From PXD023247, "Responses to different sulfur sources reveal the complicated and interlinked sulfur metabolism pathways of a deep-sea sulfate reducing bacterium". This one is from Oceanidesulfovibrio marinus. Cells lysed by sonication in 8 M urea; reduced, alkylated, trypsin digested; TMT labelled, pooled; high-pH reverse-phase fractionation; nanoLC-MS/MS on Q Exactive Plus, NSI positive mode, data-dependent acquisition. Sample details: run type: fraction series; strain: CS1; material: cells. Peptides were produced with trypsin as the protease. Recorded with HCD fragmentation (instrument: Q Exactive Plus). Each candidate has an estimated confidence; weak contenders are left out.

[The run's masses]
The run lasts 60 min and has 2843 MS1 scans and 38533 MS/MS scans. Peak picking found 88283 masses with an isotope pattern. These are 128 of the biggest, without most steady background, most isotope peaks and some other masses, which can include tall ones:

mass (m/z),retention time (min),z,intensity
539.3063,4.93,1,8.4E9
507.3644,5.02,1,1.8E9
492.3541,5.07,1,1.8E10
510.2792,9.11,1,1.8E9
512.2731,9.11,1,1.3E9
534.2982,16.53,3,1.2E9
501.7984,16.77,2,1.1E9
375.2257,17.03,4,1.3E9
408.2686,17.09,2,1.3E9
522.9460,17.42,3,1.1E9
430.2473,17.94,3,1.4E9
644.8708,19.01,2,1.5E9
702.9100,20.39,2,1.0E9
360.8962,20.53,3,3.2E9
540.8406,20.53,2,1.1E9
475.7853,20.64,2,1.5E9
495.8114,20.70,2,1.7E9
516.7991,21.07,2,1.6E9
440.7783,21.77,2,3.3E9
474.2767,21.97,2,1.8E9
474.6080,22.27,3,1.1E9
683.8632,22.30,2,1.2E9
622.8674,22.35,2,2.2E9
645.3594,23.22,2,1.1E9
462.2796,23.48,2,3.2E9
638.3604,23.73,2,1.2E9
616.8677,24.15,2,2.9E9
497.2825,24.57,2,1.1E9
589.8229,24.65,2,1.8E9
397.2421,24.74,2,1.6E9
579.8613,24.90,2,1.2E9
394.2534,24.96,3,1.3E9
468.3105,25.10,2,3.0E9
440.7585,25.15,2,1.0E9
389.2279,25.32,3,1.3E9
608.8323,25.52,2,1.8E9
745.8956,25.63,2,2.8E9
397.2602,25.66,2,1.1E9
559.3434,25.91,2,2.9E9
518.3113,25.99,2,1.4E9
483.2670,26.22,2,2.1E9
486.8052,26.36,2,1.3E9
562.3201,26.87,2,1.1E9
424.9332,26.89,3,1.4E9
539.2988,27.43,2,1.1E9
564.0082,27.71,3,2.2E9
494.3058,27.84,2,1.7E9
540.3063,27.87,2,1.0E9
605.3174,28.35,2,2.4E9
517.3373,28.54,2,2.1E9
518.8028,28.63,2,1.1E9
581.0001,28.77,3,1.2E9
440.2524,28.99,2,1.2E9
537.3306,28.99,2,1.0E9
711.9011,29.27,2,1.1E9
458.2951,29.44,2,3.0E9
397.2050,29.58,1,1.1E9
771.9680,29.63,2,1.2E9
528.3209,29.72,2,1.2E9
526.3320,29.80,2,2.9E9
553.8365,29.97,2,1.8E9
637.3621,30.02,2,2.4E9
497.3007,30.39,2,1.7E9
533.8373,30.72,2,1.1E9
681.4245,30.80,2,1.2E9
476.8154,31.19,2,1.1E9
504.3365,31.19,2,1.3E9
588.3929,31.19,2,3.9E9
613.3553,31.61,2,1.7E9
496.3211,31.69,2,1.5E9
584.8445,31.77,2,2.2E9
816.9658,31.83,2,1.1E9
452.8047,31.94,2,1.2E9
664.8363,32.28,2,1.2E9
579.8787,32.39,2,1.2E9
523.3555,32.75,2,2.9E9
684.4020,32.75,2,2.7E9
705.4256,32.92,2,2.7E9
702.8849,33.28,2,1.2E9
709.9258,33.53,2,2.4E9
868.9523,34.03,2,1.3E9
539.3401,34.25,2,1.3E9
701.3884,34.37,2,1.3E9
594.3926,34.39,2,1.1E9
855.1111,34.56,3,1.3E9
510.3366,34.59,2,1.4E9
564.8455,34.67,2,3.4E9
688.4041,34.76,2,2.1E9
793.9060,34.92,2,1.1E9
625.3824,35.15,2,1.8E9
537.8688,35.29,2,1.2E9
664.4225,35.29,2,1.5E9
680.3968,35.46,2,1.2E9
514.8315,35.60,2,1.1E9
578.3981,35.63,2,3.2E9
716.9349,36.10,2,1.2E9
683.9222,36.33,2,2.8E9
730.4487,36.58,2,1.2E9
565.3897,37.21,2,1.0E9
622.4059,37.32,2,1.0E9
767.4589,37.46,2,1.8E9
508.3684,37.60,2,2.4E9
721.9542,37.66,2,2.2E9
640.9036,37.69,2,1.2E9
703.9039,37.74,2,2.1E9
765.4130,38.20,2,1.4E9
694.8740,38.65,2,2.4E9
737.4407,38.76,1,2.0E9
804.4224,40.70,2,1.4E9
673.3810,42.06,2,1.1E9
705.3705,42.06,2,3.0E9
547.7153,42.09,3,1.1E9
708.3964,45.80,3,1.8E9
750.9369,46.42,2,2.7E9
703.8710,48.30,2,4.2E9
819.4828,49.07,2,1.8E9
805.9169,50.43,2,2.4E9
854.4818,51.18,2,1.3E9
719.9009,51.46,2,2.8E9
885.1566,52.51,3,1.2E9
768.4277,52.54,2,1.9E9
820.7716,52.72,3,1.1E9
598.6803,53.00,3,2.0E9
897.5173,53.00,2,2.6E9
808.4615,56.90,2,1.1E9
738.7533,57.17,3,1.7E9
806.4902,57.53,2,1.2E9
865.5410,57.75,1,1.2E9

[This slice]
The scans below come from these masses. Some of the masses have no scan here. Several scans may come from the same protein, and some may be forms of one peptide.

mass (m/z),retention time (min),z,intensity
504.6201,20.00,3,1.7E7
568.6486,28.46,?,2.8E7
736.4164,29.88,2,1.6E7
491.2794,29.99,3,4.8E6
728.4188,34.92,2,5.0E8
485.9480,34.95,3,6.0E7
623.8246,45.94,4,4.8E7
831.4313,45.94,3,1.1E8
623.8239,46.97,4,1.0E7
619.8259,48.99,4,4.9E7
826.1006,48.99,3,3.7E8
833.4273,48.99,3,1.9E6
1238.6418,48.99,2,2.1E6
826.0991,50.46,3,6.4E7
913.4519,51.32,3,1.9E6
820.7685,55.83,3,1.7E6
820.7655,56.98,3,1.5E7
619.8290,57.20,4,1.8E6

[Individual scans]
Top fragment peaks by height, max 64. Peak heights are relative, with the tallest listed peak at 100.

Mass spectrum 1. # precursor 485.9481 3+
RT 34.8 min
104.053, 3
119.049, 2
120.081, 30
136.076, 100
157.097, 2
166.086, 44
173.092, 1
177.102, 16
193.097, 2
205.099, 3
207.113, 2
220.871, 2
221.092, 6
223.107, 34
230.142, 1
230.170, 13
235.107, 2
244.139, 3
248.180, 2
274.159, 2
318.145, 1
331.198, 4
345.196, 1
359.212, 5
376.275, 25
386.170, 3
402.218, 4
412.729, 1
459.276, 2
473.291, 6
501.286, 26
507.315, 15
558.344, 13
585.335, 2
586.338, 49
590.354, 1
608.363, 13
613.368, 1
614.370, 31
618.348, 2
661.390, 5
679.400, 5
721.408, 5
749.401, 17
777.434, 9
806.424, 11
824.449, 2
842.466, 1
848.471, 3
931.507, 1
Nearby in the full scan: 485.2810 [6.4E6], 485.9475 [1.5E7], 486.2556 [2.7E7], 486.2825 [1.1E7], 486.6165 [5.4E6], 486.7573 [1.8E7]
Possible identities:
* (+229.16)-DGVIYATMK(+229.16) - firm, 99%
Protein: sulfate adenylyltransferase (sat, A0A6P1ZKR7)
Peak labels:
376.275  y1+
507.315  y2+
608.363  y3+
679.400  y4+
842.466  y5+
345.196  b1+
402.218  b2+
501.286  b3+
614.370  b4+
777.434  b5+
848.471  b6+
590.354  y3-H2O+
661.390  y4-H2O+
331.198  y4-H2O++
824.449  y5-H2O+
412.729  y5-H2O++
931.507  b7-H2O+
473.291  a3+
157.097  GV internal
173.092  AT internal
207.113  YA-CO internal
235.107  YA internal
104.053  M immonium
136.076  Y immonium
230.170  tag ion

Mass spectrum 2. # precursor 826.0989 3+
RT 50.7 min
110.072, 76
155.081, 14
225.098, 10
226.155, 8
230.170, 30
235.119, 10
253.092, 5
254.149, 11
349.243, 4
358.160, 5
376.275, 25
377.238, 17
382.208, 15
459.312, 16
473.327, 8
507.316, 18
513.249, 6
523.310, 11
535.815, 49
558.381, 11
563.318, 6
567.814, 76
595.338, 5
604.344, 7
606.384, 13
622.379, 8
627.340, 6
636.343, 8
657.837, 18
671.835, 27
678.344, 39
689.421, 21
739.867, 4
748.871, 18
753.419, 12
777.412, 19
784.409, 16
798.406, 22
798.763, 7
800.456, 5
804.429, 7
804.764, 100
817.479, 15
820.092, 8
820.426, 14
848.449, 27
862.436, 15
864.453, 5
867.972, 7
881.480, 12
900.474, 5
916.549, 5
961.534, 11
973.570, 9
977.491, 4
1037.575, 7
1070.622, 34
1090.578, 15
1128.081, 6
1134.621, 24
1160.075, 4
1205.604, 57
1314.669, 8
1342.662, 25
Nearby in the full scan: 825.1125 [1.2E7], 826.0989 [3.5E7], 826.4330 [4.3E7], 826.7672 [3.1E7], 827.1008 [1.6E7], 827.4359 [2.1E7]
Possible identities:
* (+229.16)-FWDVALEDHPGVQMVM(+15.99)K(+229.16) - tentative, 50%
* (+229.16)-FWDVALEDHPGVQM(+15.99)VMK(+229.16) - tentative, 45%
Protein: sulfate adenylyltransferase (sat, A0A6P1ZKR7)
Peak labels for the leading candidate:
376.275  y1+
523.310  y2+
622.379  y3+
753.419  y4+
881.480  y5+
1037.575  y7+
1134.621  y8+
567.814  y8++
636.343  y9++
377.238  b1+
563.318  b2+
678.344  b3+
777.412  b4+
848.449  b5+
961.534  b6+
1090.578  b7+
1205.604  b8+
1342.662  b9+
671.835  b9++
748.871  b11++
798.406  b12++
862.436  b13++
977.491  b15++
459.312  y2-CH4SO+
558.381  y3-CH4SO+
689.421  y4-CH4SO+
817.479  y5-CH4SO+
864.453  y5-NH3+
916.549  y6-CH4SO+
973.570  y7-CH4SO+
1070.622  y8-CH4SO+
535.815  y8-CH4SO++
604.344  y9-CH4SO++
739.867  b11-H2O++
349.243  a1+
1314.669  a9+
804.764  p-CH4SO+++
820.092  p-H2O+++
820.426  p-NH3+++
155.081  PG internal
225.098  DH-CO internal
235.119  HP internal
253.092  DH internal
254.149  PGV internal
358.160  LED internal
382.208  PGVQ internal
513.249  PGVQM internal
110.072  H immonium
230.170  tag ion

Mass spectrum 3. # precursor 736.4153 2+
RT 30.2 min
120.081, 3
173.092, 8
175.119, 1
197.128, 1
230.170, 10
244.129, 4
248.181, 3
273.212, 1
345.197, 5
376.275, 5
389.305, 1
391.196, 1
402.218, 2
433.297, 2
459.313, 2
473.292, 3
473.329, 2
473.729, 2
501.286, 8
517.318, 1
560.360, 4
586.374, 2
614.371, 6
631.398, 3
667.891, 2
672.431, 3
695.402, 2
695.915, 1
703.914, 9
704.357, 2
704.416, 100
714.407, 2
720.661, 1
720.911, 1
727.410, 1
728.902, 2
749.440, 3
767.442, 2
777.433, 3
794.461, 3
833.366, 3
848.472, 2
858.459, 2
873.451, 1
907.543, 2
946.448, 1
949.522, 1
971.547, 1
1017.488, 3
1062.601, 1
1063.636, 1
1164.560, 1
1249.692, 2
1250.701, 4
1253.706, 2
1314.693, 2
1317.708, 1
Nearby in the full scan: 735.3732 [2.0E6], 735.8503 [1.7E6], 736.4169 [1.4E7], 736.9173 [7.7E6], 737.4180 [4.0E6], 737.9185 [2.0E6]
Against scan 1, this peptide measures about 15.99 Da heavier. Shared peaks include that scan's b1+, b2+, b3+, b4+, b5+, b6+ and y1+. Moved by the same mass: that scan's y4+ to 695.402, y5+ to 858.459.
Possible identities:
* (+229.16)-DGVIYATM(+15.99)K(+229.16) - firm, 99%
Protein: sulfate adenylyltransferase (sat, A0A6P1ZKR7)
Peak labels:
376.275  y1+
695.402  y4+
858.459  y5+
971.547  y6+
345.197  b1+
402.218  b2+
501.286  b3+
614.371  b4+
777.433  b5+
848.472  b6+
949.522  b7+
459.313  y2-CH4SO+
560.360  y3-CH4SO+
631.398  y4-CH4SO+
794.461  y5-CH4SO+
907.543  y6-CH4SO+
1063.636  y8-CH4SO+
473.292  a3+
586.374  a4+
749.440  a5+
704.416  p-CH4SO++
727.410  p-H2O++
230.170  tag ion

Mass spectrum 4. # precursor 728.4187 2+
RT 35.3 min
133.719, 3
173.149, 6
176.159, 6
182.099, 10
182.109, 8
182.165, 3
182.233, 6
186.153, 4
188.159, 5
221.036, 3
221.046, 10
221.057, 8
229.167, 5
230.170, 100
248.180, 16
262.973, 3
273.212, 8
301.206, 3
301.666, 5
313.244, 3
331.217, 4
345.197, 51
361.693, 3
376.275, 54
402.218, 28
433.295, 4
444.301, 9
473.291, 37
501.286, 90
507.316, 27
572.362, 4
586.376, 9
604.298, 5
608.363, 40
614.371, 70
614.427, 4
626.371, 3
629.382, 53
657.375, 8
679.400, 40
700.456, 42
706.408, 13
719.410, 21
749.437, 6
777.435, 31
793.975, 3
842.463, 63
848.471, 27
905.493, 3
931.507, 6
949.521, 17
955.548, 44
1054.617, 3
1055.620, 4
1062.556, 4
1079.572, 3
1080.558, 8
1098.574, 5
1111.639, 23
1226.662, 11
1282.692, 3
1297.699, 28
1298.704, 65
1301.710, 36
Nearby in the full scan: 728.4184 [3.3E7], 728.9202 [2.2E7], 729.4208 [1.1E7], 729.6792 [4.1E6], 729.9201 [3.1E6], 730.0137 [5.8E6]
Same neutral mass as scan 1, in a different charge state. Shared peaks include scan 1's b4+, b5+, b6+, y1+, y2+, y3+, y4+ and y5+.
Possible identities:
* (+229.16)-DGVIYATMK(+229.16) - firm, 99%
Protein: sulfate adenylyltransferase (sat, A0A6P1ZKR7)
Peak labels:
376.275  y1+
507.316  y2+
608.363  y3+
679.400  y4+
842.463  y5+
955.548  y6+
1054.617  y7+
1111.639  y8+
345.197  b1+
402.218  b2+
501.286  b3+
614.371  b4+
777.435  b5+
848.471  b6+
949.521  b7+
1080.558  b8+
931.507  b7-H2O+
1062.556  b8-H2O+
473.291  a3+
586.376  a4+
749.437  a5+
719.410  p-H2O++
230.170  tag ion

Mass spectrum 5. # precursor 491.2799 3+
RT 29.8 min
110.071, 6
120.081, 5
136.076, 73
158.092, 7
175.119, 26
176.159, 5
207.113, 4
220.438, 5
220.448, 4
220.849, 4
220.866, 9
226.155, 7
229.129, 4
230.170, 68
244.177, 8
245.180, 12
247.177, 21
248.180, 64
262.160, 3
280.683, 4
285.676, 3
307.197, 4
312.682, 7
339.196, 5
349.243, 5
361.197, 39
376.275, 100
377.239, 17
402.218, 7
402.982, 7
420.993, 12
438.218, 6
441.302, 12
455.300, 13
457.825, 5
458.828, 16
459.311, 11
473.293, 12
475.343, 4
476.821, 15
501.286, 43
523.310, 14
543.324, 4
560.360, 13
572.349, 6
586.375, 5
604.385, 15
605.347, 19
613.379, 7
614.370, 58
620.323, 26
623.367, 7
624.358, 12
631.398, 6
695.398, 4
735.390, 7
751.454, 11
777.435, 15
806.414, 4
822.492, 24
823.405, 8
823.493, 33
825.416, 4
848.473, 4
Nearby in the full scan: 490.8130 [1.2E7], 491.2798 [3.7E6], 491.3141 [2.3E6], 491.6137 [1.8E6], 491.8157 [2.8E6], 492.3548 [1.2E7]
The same neutral mass as scan 3, in a different charge state and at about the same time. The peaks in common include scan 3's b2+, b3+, b4+, b5+, b6+, y1+ and y4+.
Possible identities:
* (+229.16)-DGVIYATM(+15.99)K(+229.16) - firm, 99%
Protein: sulfate adenylyltransferase (sat, A0A6P1ZKR7)
Peak labels:
376.275  y1+
523.310  y2+
262.160  y2++
624.358  y3+
312.682  y3++
695.398  y4+
402.218  b2+
501.286  b3+
614.370  b4+
777.435  b5+
848.473  b6+
459.311  y2-CH4SO+
560.360  y3-CH4SO+
280.683  y3-CH4SO++
631.398  y4-CH4SO+
339.196  y4-H2O++
473.293  a3+
586.375  a4+
136.076  Y immonium
230.170  tag ion

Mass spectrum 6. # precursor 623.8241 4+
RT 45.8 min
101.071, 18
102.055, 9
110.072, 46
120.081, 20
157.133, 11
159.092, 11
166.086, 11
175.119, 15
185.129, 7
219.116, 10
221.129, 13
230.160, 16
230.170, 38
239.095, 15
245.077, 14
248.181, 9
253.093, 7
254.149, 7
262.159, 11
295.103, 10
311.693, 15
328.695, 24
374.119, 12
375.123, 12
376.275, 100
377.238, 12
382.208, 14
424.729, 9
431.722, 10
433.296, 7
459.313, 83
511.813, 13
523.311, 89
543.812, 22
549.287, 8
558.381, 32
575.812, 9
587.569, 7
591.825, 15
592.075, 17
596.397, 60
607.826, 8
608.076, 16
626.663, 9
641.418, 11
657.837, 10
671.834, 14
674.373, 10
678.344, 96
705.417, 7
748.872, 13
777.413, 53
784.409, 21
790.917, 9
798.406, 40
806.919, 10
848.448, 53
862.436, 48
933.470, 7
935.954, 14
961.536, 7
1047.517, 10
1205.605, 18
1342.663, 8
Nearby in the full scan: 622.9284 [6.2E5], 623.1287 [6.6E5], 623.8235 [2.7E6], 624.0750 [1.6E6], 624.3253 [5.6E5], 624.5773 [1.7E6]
Possible identities:
* (+229.16)-FWDVALEDHPGVQM(+15.99)VM(+15.99)K(+229.16) - firm, 99%
Protein: sulfate adenylyltransferase (sat, A0A6P1ZKR7)
Peak labels:
376.275  y1+
523.311  y2+
262.159  y2++
311.693  y3++
575.812  y8++
377.238  b1+
678.344  b3+
777.413  b4+
848.448  b5+
961.536  b6+
1205.605  b8+
1342.663  b9+
671.834  b9++
748.872  b11++
798.406  b12++
862.436  b13++
935.954  b14++
459.313  y2-CH4SO+
230.160  y2-CH4SO++
558.381  y3-CH4SO+
705.417  y4-CH4SO+
543.812  y8-CH4SO++
607.826  p-CH4SO++++
157.133  AL-CO internal
185.129  AL internal
245.077  ED internal
253.093  DH internal
254.149  PGV internal
382.208  PGVQ internal
101.071  Q immonium
102.055  E immonium
110.072  H immonium
120.081  F immonium
159.092  W immonium
230.170  tag ion
608.076  p-CH4SO++++ M+1

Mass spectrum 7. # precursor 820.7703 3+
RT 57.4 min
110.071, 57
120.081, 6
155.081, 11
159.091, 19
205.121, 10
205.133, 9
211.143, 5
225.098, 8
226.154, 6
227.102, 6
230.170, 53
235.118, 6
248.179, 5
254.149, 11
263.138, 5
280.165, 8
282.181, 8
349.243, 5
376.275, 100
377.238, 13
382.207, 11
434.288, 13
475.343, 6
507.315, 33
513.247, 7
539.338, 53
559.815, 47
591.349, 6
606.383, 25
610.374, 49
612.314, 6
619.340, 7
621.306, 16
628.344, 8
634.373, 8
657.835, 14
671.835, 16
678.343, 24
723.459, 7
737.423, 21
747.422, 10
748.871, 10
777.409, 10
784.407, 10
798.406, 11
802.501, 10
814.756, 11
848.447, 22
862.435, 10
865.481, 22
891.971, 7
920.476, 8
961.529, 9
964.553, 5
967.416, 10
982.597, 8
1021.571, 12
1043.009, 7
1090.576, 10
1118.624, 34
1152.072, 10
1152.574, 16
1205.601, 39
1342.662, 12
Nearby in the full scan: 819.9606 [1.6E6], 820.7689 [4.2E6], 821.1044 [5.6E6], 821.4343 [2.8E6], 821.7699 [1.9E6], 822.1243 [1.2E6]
Against scan 6, the neutral mass is about 31.98 Da lighter. The peaks in common include scan 6's b6+, b8+, b9+, b9++, b11++, b12++, b13++ and y1+. Shifted by that mass, divided by the ion's charge: scan 6's y8++ to 559.815.
Possible identities:
* (+229.16)-FWDVALEDHPGVQMVMK(+229.16) - firm, 99%
Protein: sulfate adenylyltransferase (sat, A0A6P1ZKR7)
Peak labels:
376.275  y1+
507.315  y2+
606.383  y3+
737.423  y4+
865.481  y5+
964.553  y6+
1021.571  y7+
1118.624  y8+
559.815  y8++
628.344  y9++
891.971  y14++
377.238  b1+
678.343  b3+
777.409  b4+
848.447  b5+
961.529  b6+
1090.576  b7+
1205.601  b8+
1342.662  b9+
671.835  b9++
748.871  b11++
798.406  b12++
862.435  b13++
1043.009  b16++
349.243  a1+
814.756  p-H2O+++
155.081  PG internal
235.118  HP internal
254.149  PGV internal
382.207  PGVQ internal
513.247  PGVQM internal
612.314  PGVQMV internal
110.071  H immonium
120.081  F immonium
159.091  W immonium
230.170  tag ion

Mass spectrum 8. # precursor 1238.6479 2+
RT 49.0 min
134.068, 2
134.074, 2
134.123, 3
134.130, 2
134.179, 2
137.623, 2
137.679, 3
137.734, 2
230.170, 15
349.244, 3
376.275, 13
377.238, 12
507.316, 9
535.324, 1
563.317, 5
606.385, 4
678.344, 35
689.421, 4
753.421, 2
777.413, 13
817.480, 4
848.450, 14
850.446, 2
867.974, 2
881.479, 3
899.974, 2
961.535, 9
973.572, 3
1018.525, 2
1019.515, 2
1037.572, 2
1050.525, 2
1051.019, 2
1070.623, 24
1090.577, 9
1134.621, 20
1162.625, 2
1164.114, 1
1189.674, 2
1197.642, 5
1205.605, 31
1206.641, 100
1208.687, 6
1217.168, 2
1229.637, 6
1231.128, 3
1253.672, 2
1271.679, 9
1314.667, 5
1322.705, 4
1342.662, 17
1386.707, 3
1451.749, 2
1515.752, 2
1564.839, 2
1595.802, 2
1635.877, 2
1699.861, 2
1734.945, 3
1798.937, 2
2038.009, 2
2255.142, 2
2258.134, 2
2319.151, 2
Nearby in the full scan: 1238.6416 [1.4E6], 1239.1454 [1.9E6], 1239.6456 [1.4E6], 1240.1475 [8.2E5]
Relative to scan 6, the neutral mass is about 15.99 Da lighter. Recurring here: scan 6's b1+, b3+, b4+, b5+, b6+, b8+, b9+ and y1+. Moved by the same mass: that scan's y2+ to 507.316.
Possible identities:
* (+229.16)-FWDVALEDHPGVQM(+15.99)VMK(+229.16) - firm, 99%
Protein: sulfate adenylyltransferase (sat, A0A6P1ZKR7)
Peak labels:
376.275  y1+
507.316  y2+
606.385  y3+
753.421  y4+
881.479  y5+
1037.572  y7+
1134.621  y8+
1271.679  y9+
1386.707  y10+
1515.752  y11+
1699.861  y13+
850.446  y13++
1798.937  y14+
899.974  y14++
1050.525  y16++
377.238  b1+
563.317  b2+
678.344  b3+
777.413  b4+
848.450  b5+
961.535  b6+
1090.577  b7+
1205.605  b8+
1342.662  b9+
1595.802  b12+
689.421  y4-CH4SO+
817.480  y5-CH4SO+
973.572  y7-CH4SO+
1070.623  y8-CH4SO+
1322.705  y10-CH4SO+
1451.749  y11-CH4SO+
1564.839  y12-CH4SO+
1635.877  y13-CH4SO+
1734.945  y14-CH4SO+
867.974  y14-CH4SO++
1018.525  y16-CH4SO++
349.244  a1+
535.324  a2+
1314.667  a9+
1206.641  p-CH4SO++
1229.637  p-H2O++
230.170  tag ion
1051.019  y16++ M+1

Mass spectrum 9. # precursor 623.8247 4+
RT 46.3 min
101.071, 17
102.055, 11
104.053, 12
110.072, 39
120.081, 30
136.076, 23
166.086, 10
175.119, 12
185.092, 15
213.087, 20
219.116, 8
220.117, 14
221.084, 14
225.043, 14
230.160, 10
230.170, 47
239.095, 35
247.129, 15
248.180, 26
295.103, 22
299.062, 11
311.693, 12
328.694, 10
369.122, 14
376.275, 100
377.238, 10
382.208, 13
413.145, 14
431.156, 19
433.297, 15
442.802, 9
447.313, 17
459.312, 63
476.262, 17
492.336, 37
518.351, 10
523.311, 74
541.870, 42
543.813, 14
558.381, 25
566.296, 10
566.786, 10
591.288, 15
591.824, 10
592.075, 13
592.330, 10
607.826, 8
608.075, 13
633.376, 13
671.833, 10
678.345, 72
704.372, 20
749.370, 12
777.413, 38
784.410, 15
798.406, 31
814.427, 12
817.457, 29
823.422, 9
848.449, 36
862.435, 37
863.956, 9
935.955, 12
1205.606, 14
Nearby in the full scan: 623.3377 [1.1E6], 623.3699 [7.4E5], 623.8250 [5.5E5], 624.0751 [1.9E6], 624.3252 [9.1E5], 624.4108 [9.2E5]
Same precursor as scan 6. Shared peaks include that scan's b8+, b9++, b12++, b13++, b14++, y1+, y2+ and y3++.
Possible identities:
* (+229.16)-FWDVALEDHPGVQM(+15.99)VM(+15.99)K(+229.16) - firm, 99%
Protein: sulfate adenylyltransferase (sat, A0A6P1ZKR7)
Peak labels:
376.275  y1+
523.311  y2+
311.693  y3++
377.238  b1+
678.345  b3+
777.413  b4+
848.449  b5+
1205.606  b8+
671.833  b9++
798.406  b12++
862.435  b13++
935.955  b14++
459.312  y2-CH4SO+
558.381  y3-CH4SO+
607.826  p-CH4SO++++
382.208  PGVQ internal
101.071  Q immonium
102.055  E immonium
104.053  M immonium
110.072  H immonium
120.081  F immonium
230.170  tag ion
608.075  p-CH4SO++++ M+1

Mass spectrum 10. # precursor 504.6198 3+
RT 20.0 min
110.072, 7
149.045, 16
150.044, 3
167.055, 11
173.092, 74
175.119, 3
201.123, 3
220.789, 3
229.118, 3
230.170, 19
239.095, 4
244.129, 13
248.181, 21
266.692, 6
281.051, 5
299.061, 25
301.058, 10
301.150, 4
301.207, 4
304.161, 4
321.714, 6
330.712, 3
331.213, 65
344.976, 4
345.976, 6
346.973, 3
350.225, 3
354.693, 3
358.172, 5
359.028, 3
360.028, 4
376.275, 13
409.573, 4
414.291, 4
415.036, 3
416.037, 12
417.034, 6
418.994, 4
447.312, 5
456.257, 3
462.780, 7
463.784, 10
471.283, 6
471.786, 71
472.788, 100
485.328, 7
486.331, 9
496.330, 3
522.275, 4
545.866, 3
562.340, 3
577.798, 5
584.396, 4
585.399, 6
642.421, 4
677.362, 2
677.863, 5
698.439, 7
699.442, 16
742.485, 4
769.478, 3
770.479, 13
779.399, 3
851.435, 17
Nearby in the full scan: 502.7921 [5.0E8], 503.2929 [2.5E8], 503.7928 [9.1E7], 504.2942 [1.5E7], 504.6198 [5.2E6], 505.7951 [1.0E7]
Possible identities:
* (+229.16)-YELTDERK(+229.16) - speculative, 25%
* something else - fair, 75%
Protein: sulfate adenylyltransferase (sat, A0A6P1ZKR7), if the peptide is right
Peak labels:
376.275  y1+
266.692  y2++
331.213  y3++
522.275  b2+
851.435  b5+
230.170  tag ion

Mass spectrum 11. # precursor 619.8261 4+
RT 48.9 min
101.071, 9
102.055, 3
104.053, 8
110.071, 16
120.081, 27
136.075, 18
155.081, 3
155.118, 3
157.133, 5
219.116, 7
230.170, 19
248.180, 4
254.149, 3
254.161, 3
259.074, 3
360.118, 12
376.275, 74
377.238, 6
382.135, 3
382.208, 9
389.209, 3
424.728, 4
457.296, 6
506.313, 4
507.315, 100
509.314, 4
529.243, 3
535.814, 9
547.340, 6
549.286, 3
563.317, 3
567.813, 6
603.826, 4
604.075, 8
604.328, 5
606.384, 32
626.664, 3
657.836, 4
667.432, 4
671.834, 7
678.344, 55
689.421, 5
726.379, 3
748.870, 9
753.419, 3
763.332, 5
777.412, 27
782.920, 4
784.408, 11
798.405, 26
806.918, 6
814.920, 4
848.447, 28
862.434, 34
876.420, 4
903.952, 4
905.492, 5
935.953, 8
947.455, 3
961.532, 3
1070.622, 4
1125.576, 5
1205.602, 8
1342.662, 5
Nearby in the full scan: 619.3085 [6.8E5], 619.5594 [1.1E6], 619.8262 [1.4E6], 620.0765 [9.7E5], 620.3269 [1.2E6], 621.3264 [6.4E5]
The same neutral mass as scan 8, at another charge and at about the same time. Recurring here: that scan's b5+, b6+, b8+, b9+, y1+, y2+, y3+ and y4+.
Possible identities:
* (+229.16)-FWDVALEDHPGVQM(+15.99)VMK(+229.16) - firm, 99%
Protein: sulfate adenylyltransferase (sat, A0A6P1ZKR7)
Peak labels:
376.275  y1+
507.315  y2+
254.161  y2++
606.384  y3+
753.419  y4+
567.813  y8++
814.920  y12++
377.238  b1+
563.317  b2+
678.344  b3+
777.412  b4+
848.447  b5+
961.532  b6+
1205.602  b8+
1342.662  b9+
671.834  b9++
748.870  b11++
798.405  b12++
862.434  b13++
935.953  b14++
689.421  y4-CH4SO+
1070.622  y8-CH4SO+
535.814  y8-CH4SO++
782.920  y12-CH4SO++
603.826  p-CH4SO++++
155.081  PG internal
254.149  PGV internal
382.135  EDH internal
382.208  PGVQ internal
529.243  PGVQM(+15.99) internal
101.071  Q immonium
102.055  E immonium
104.053  M immonium
110.071  H immonium
120.081  F immonium
230.170  tag ion
604.075  p-CH4SO++++ M+1
604.328  p-CH4SO++++ M+2

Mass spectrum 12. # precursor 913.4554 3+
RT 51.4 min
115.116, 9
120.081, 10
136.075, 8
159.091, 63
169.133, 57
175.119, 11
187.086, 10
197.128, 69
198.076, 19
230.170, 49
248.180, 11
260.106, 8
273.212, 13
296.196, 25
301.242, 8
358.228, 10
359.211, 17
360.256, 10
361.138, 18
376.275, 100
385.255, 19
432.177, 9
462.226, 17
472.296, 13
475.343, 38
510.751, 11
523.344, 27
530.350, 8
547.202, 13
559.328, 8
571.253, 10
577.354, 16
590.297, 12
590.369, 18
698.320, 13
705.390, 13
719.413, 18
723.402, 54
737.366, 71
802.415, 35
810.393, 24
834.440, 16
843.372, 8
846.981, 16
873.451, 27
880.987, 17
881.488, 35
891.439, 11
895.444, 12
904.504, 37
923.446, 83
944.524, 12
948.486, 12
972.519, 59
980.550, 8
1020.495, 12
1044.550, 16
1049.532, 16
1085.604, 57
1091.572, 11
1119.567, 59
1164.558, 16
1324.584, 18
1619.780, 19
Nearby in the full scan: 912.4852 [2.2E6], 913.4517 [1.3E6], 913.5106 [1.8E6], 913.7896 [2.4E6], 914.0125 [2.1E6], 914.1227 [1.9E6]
Possible identities:
* (+229.16)-SDGTFWPVPVVC(+57.02)DTNDEDVK(+229.16) - firm, 99%
Protein: sulfate adenylyltransferase (sat, A0A6P1ZKR7)
Peak labels:
376.275  y1+
475.343  y2+
590.369  y3+
719.413  y4+
834.440  y5+
948.486  y6+
1049.532  y7+
1164.558  y8+
1324.584  y9+
1619.780  y12+
810.393  y12++
590.297  b4+
737.366  b5+
923.446  b6+
1020.495  b7+
1119.567  b8+
895.444  a6+
1091.572  a8+
296.196  VPV internal
571.253  PVVC(+57.02)D internal
120.081  F immonium
159.091  W immonium
230.170  tag ion

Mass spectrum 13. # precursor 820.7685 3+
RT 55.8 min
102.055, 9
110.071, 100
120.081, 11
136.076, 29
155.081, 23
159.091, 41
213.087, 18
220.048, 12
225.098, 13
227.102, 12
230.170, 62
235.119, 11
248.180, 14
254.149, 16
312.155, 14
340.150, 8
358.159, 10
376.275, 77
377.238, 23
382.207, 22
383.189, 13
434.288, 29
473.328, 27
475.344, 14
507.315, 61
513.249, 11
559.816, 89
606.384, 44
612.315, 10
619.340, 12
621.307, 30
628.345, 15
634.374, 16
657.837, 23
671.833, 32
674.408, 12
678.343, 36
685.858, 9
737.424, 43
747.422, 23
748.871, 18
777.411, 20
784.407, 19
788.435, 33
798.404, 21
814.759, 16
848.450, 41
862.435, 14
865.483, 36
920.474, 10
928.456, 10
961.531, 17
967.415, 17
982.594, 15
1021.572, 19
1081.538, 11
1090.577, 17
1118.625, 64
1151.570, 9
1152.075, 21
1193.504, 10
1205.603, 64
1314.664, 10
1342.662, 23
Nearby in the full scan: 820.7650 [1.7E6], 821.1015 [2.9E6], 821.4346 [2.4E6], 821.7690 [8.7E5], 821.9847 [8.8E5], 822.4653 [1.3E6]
Same precursor as scan 7, but 2 min earlier. Recurring here: scan 7's y2+, y3+, y4+, y5+, y7+, y8+, y8++ and y9++.
Possible identities:
* (+229.16)-FWDVALEDHPGVQMVMK(+229.16) - firm, 99%
Protein: sulfate adenylyltransferase (sat, A0A6P1ZKR7)
Peak labels:
376.275  y1+
507.315  y2+
606.384  y3+
737.424  y4+
865.483  y5+
1021.572  y7+
1118.625  y8+
559.816  y8++
628.345  y9++
685.858  y10++
377.238  b1+
678.343  b3+
777.411  b4+
848.450  b5+
961.531  b6+
1090.577  b7+
1205.603  b8+
1342.662  b9+
671.833  b9++
748.871  b11++
798.404  b12++
862.435  b13++
1314.664  a9+
814.759  p-H2O+++
155.081  PG internal
235.119  HP internal
254.149  PGV internal
340.150  LED-H2O internal
358.159  LED internal
382.207  PGVQ internal
513.249  PGVQM internal
612.315  PGVQMV internal
102.055  E immonium
110.071  H immonium
120.081  F immonium
159.091  W immonium
230.170  tag ion

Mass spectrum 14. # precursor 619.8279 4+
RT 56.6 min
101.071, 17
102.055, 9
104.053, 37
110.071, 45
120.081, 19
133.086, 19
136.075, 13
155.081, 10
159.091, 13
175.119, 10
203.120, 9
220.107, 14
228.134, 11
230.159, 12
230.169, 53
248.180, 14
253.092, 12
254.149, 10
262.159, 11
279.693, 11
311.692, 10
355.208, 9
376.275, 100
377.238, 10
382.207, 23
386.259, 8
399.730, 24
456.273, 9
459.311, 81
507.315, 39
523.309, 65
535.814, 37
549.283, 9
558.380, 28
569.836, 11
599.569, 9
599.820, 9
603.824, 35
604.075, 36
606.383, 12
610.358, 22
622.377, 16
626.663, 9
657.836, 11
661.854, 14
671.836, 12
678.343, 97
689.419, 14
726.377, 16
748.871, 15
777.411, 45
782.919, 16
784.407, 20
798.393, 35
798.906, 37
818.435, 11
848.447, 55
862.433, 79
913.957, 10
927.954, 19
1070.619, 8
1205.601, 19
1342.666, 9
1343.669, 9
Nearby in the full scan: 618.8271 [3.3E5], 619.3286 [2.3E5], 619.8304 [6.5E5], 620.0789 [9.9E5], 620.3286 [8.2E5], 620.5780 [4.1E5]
Same neutral mass as scan 8, at another charge, but 8 min later. A modification may sit on another residue here, which would move the fragments between the two sites. Recurring here: that scan's b1+, b3+, b4+, b5+, b8+, b9+ and y1+.
Possible identities:
* (+229.16)-FWDVALEDHPGVQMVM(+15.99)K(+229.16) - good, 85%
* (+229.16)-FWDVALEDHPGVQM(+15.99)VMK(+229.16) - speculative, 10%
Protein: sulfate adenylyltransferase (sat, A0A6P1ZKR7)
Peak labels for the leading candidate:
376.275  y1+
523.309  y2+
262.159  y2++
622.377  y3+
311.692  y3++
377.238  b1+
678.343  b3+
777.411  b4+
848.447  b5+
1205.601  b8+
1342.666  b9+
671.836  b9++
748.871  b11++
862.433  b13++
927.954  b14++
459.311  y2-CH4SO+
230.159  y2-CH4SO++
558.380  y3-CH4SO+
279.693  y3-CH4SO++
689.419  y4-CH4SO+
1070.619  y8-CH4SO+
603.824  p-CH4SO++++
155.081  PG internal
228.134  VQ internal
253.092  DH internal
254.149  PGV internal
382.207  PGVQ internal
101.071  Q immonium
102.055  E immonium
104.053  M immonium
110.071  H immonium
120.081  F immonium
159.091  W immonium
230.169  tag ion
604.075  p-CH4SO++++ M+1
1343.669  b9+ M+1

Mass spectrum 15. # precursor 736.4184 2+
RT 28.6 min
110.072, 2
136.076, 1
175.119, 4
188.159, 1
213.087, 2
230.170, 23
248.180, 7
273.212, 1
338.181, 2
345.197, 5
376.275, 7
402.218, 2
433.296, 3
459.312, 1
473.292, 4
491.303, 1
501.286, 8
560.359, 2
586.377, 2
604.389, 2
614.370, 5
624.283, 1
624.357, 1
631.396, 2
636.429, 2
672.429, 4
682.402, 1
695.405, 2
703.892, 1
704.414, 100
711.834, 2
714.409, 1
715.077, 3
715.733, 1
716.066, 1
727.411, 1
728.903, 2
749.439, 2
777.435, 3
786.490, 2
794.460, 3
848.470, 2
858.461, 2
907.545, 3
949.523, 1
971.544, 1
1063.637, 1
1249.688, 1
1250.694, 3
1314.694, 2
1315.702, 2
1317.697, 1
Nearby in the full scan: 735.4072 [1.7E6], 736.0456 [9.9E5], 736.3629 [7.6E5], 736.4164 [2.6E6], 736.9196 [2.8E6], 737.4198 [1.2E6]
Same neutral mass as scan 5, in a different charge state. Shared peaks include scan 5's b2+, b3+, b4+, b5+, b6+, y1+ and y3+.
Possible identities:
* (+229.16)-DGVIYATM(+15.99)K(+229.16) - firm, 99%
Protein: sulfate adenylyltransferase (sat, A0A6P1ZKR7)
Peak labels:
376.275  y1+
624.357  y3+
858.461  y5+
971.544  y6+
345.197  b1+
402.218  b2+
501.286  b3+
614.370  b4+
777.435  b5+
848.470  b6+
949.523  b7+
459.312  y2-CH4SO+
560.359  y3-CH4SO+
631.396  y4-CH4SO+
794.460  y5-CH4SO+
907.545  y6-CH4SO+
1063.637  y8-CH4SO+
473.292  a3+
586.377  a4+
749.439  a5+
704.414  p-CH4SO++
727.411  p-H2O++
136.076  Y immonium
230.170  tag ion

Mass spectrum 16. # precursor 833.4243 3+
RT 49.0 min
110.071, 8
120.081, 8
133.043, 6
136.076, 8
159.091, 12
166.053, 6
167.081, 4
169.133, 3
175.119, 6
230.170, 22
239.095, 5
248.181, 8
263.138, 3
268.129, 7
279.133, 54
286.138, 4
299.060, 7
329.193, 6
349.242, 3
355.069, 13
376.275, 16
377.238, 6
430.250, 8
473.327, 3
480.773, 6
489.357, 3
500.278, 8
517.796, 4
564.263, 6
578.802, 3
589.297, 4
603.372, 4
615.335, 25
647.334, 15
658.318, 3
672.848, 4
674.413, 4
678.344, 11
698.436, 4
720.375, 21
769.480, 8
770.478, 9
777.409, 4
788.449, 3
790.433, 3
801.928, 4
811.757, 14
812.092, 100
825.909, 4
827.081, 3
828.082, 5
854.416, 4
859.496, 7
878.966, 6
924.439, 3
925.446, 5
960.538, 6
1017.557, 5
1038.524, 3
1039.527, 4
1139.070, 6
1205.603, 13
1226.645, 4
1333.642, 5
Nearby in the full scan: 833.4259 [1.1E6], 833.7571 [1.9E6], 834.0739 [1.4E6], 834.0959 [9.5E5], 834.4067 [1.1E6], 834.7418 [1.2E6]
Possible identities: no peptide assigned

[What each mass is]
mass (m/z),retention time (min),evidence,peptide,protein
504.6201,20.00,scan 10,(+229.16)-YELTDERK(+229.16) (only a guess),"sat, if the peptide is right"
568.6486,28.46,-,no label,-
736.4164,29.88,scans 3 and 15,(+229.16)-DGVIYATM(+15.99)K(+229.16),sat
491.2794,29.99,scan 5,(+229.16)-DGVIYATM(+15.99)K(+229.16),sat
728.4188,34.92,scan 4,(+229.16)-DGVIYATMK(+229.16),sat
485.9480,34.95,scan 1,(+229.16)-DGVIYATMK(+229.16),sat
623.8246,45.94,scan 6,(+229.16)-FWDVALEDHPGVQM(+15.99)VM(+15.99)K(+229.16),sat
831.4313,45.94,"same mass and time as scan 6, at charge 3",(+229.16)-FWDVALEDHPGVQM(+15.99)VM(+15.99)K(+229.16),sat
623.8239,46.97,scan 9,(+229.16)-FWDVALEDHPGVQM(+15.99)VM(+15.99)K(+229.16),sat
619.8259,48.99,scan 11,(+229.16)-FWDVALEDHPGVQM(+15.99)VMK(+229.16),sat
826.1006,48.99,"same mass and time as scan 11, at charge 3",(+229.16)-FWDVALEDHPGVQM(+15.99)VMK(+229.16),sat
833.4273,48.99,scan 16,no label,-
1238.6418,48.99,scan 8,(+229.16)-FWDVALEDHPGVQM(+15.99)VMK(+229.16),sat
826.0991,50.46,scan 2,(+229.16)-FWDVALEDHPGVQMVM(+15.99)K(+229.16) (site uncertain),sat
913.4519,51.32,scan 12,(+229.16)-SDGTFWPVPVVC(+57.02)DTNDEDVK(+229.16),sat
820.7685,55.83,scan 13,(+229.16)-FWDVALEDHPGVQMVMK(+229.16),sat
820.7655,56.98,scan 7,(+229.16)-FWDVALEDHPGVQMVMK(+229.16),sat
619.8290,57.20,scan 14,(+229.16)-FWDVALEDHPGVQMVM(+15.99)K(+229.16) (site uncertain),sat

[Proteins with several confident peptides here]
- Scans 1, 2, 3, 4, 5, 6, 7, 8, 9, 11, 12, 13, 14 and 15: 3 peptides of sulfate adenylyltransferase (sat, A0A6P1ZKR7). These scans cover residues 76-95, 106-114 and 144-160 of its 428 residues. Scan 10 may belong here too.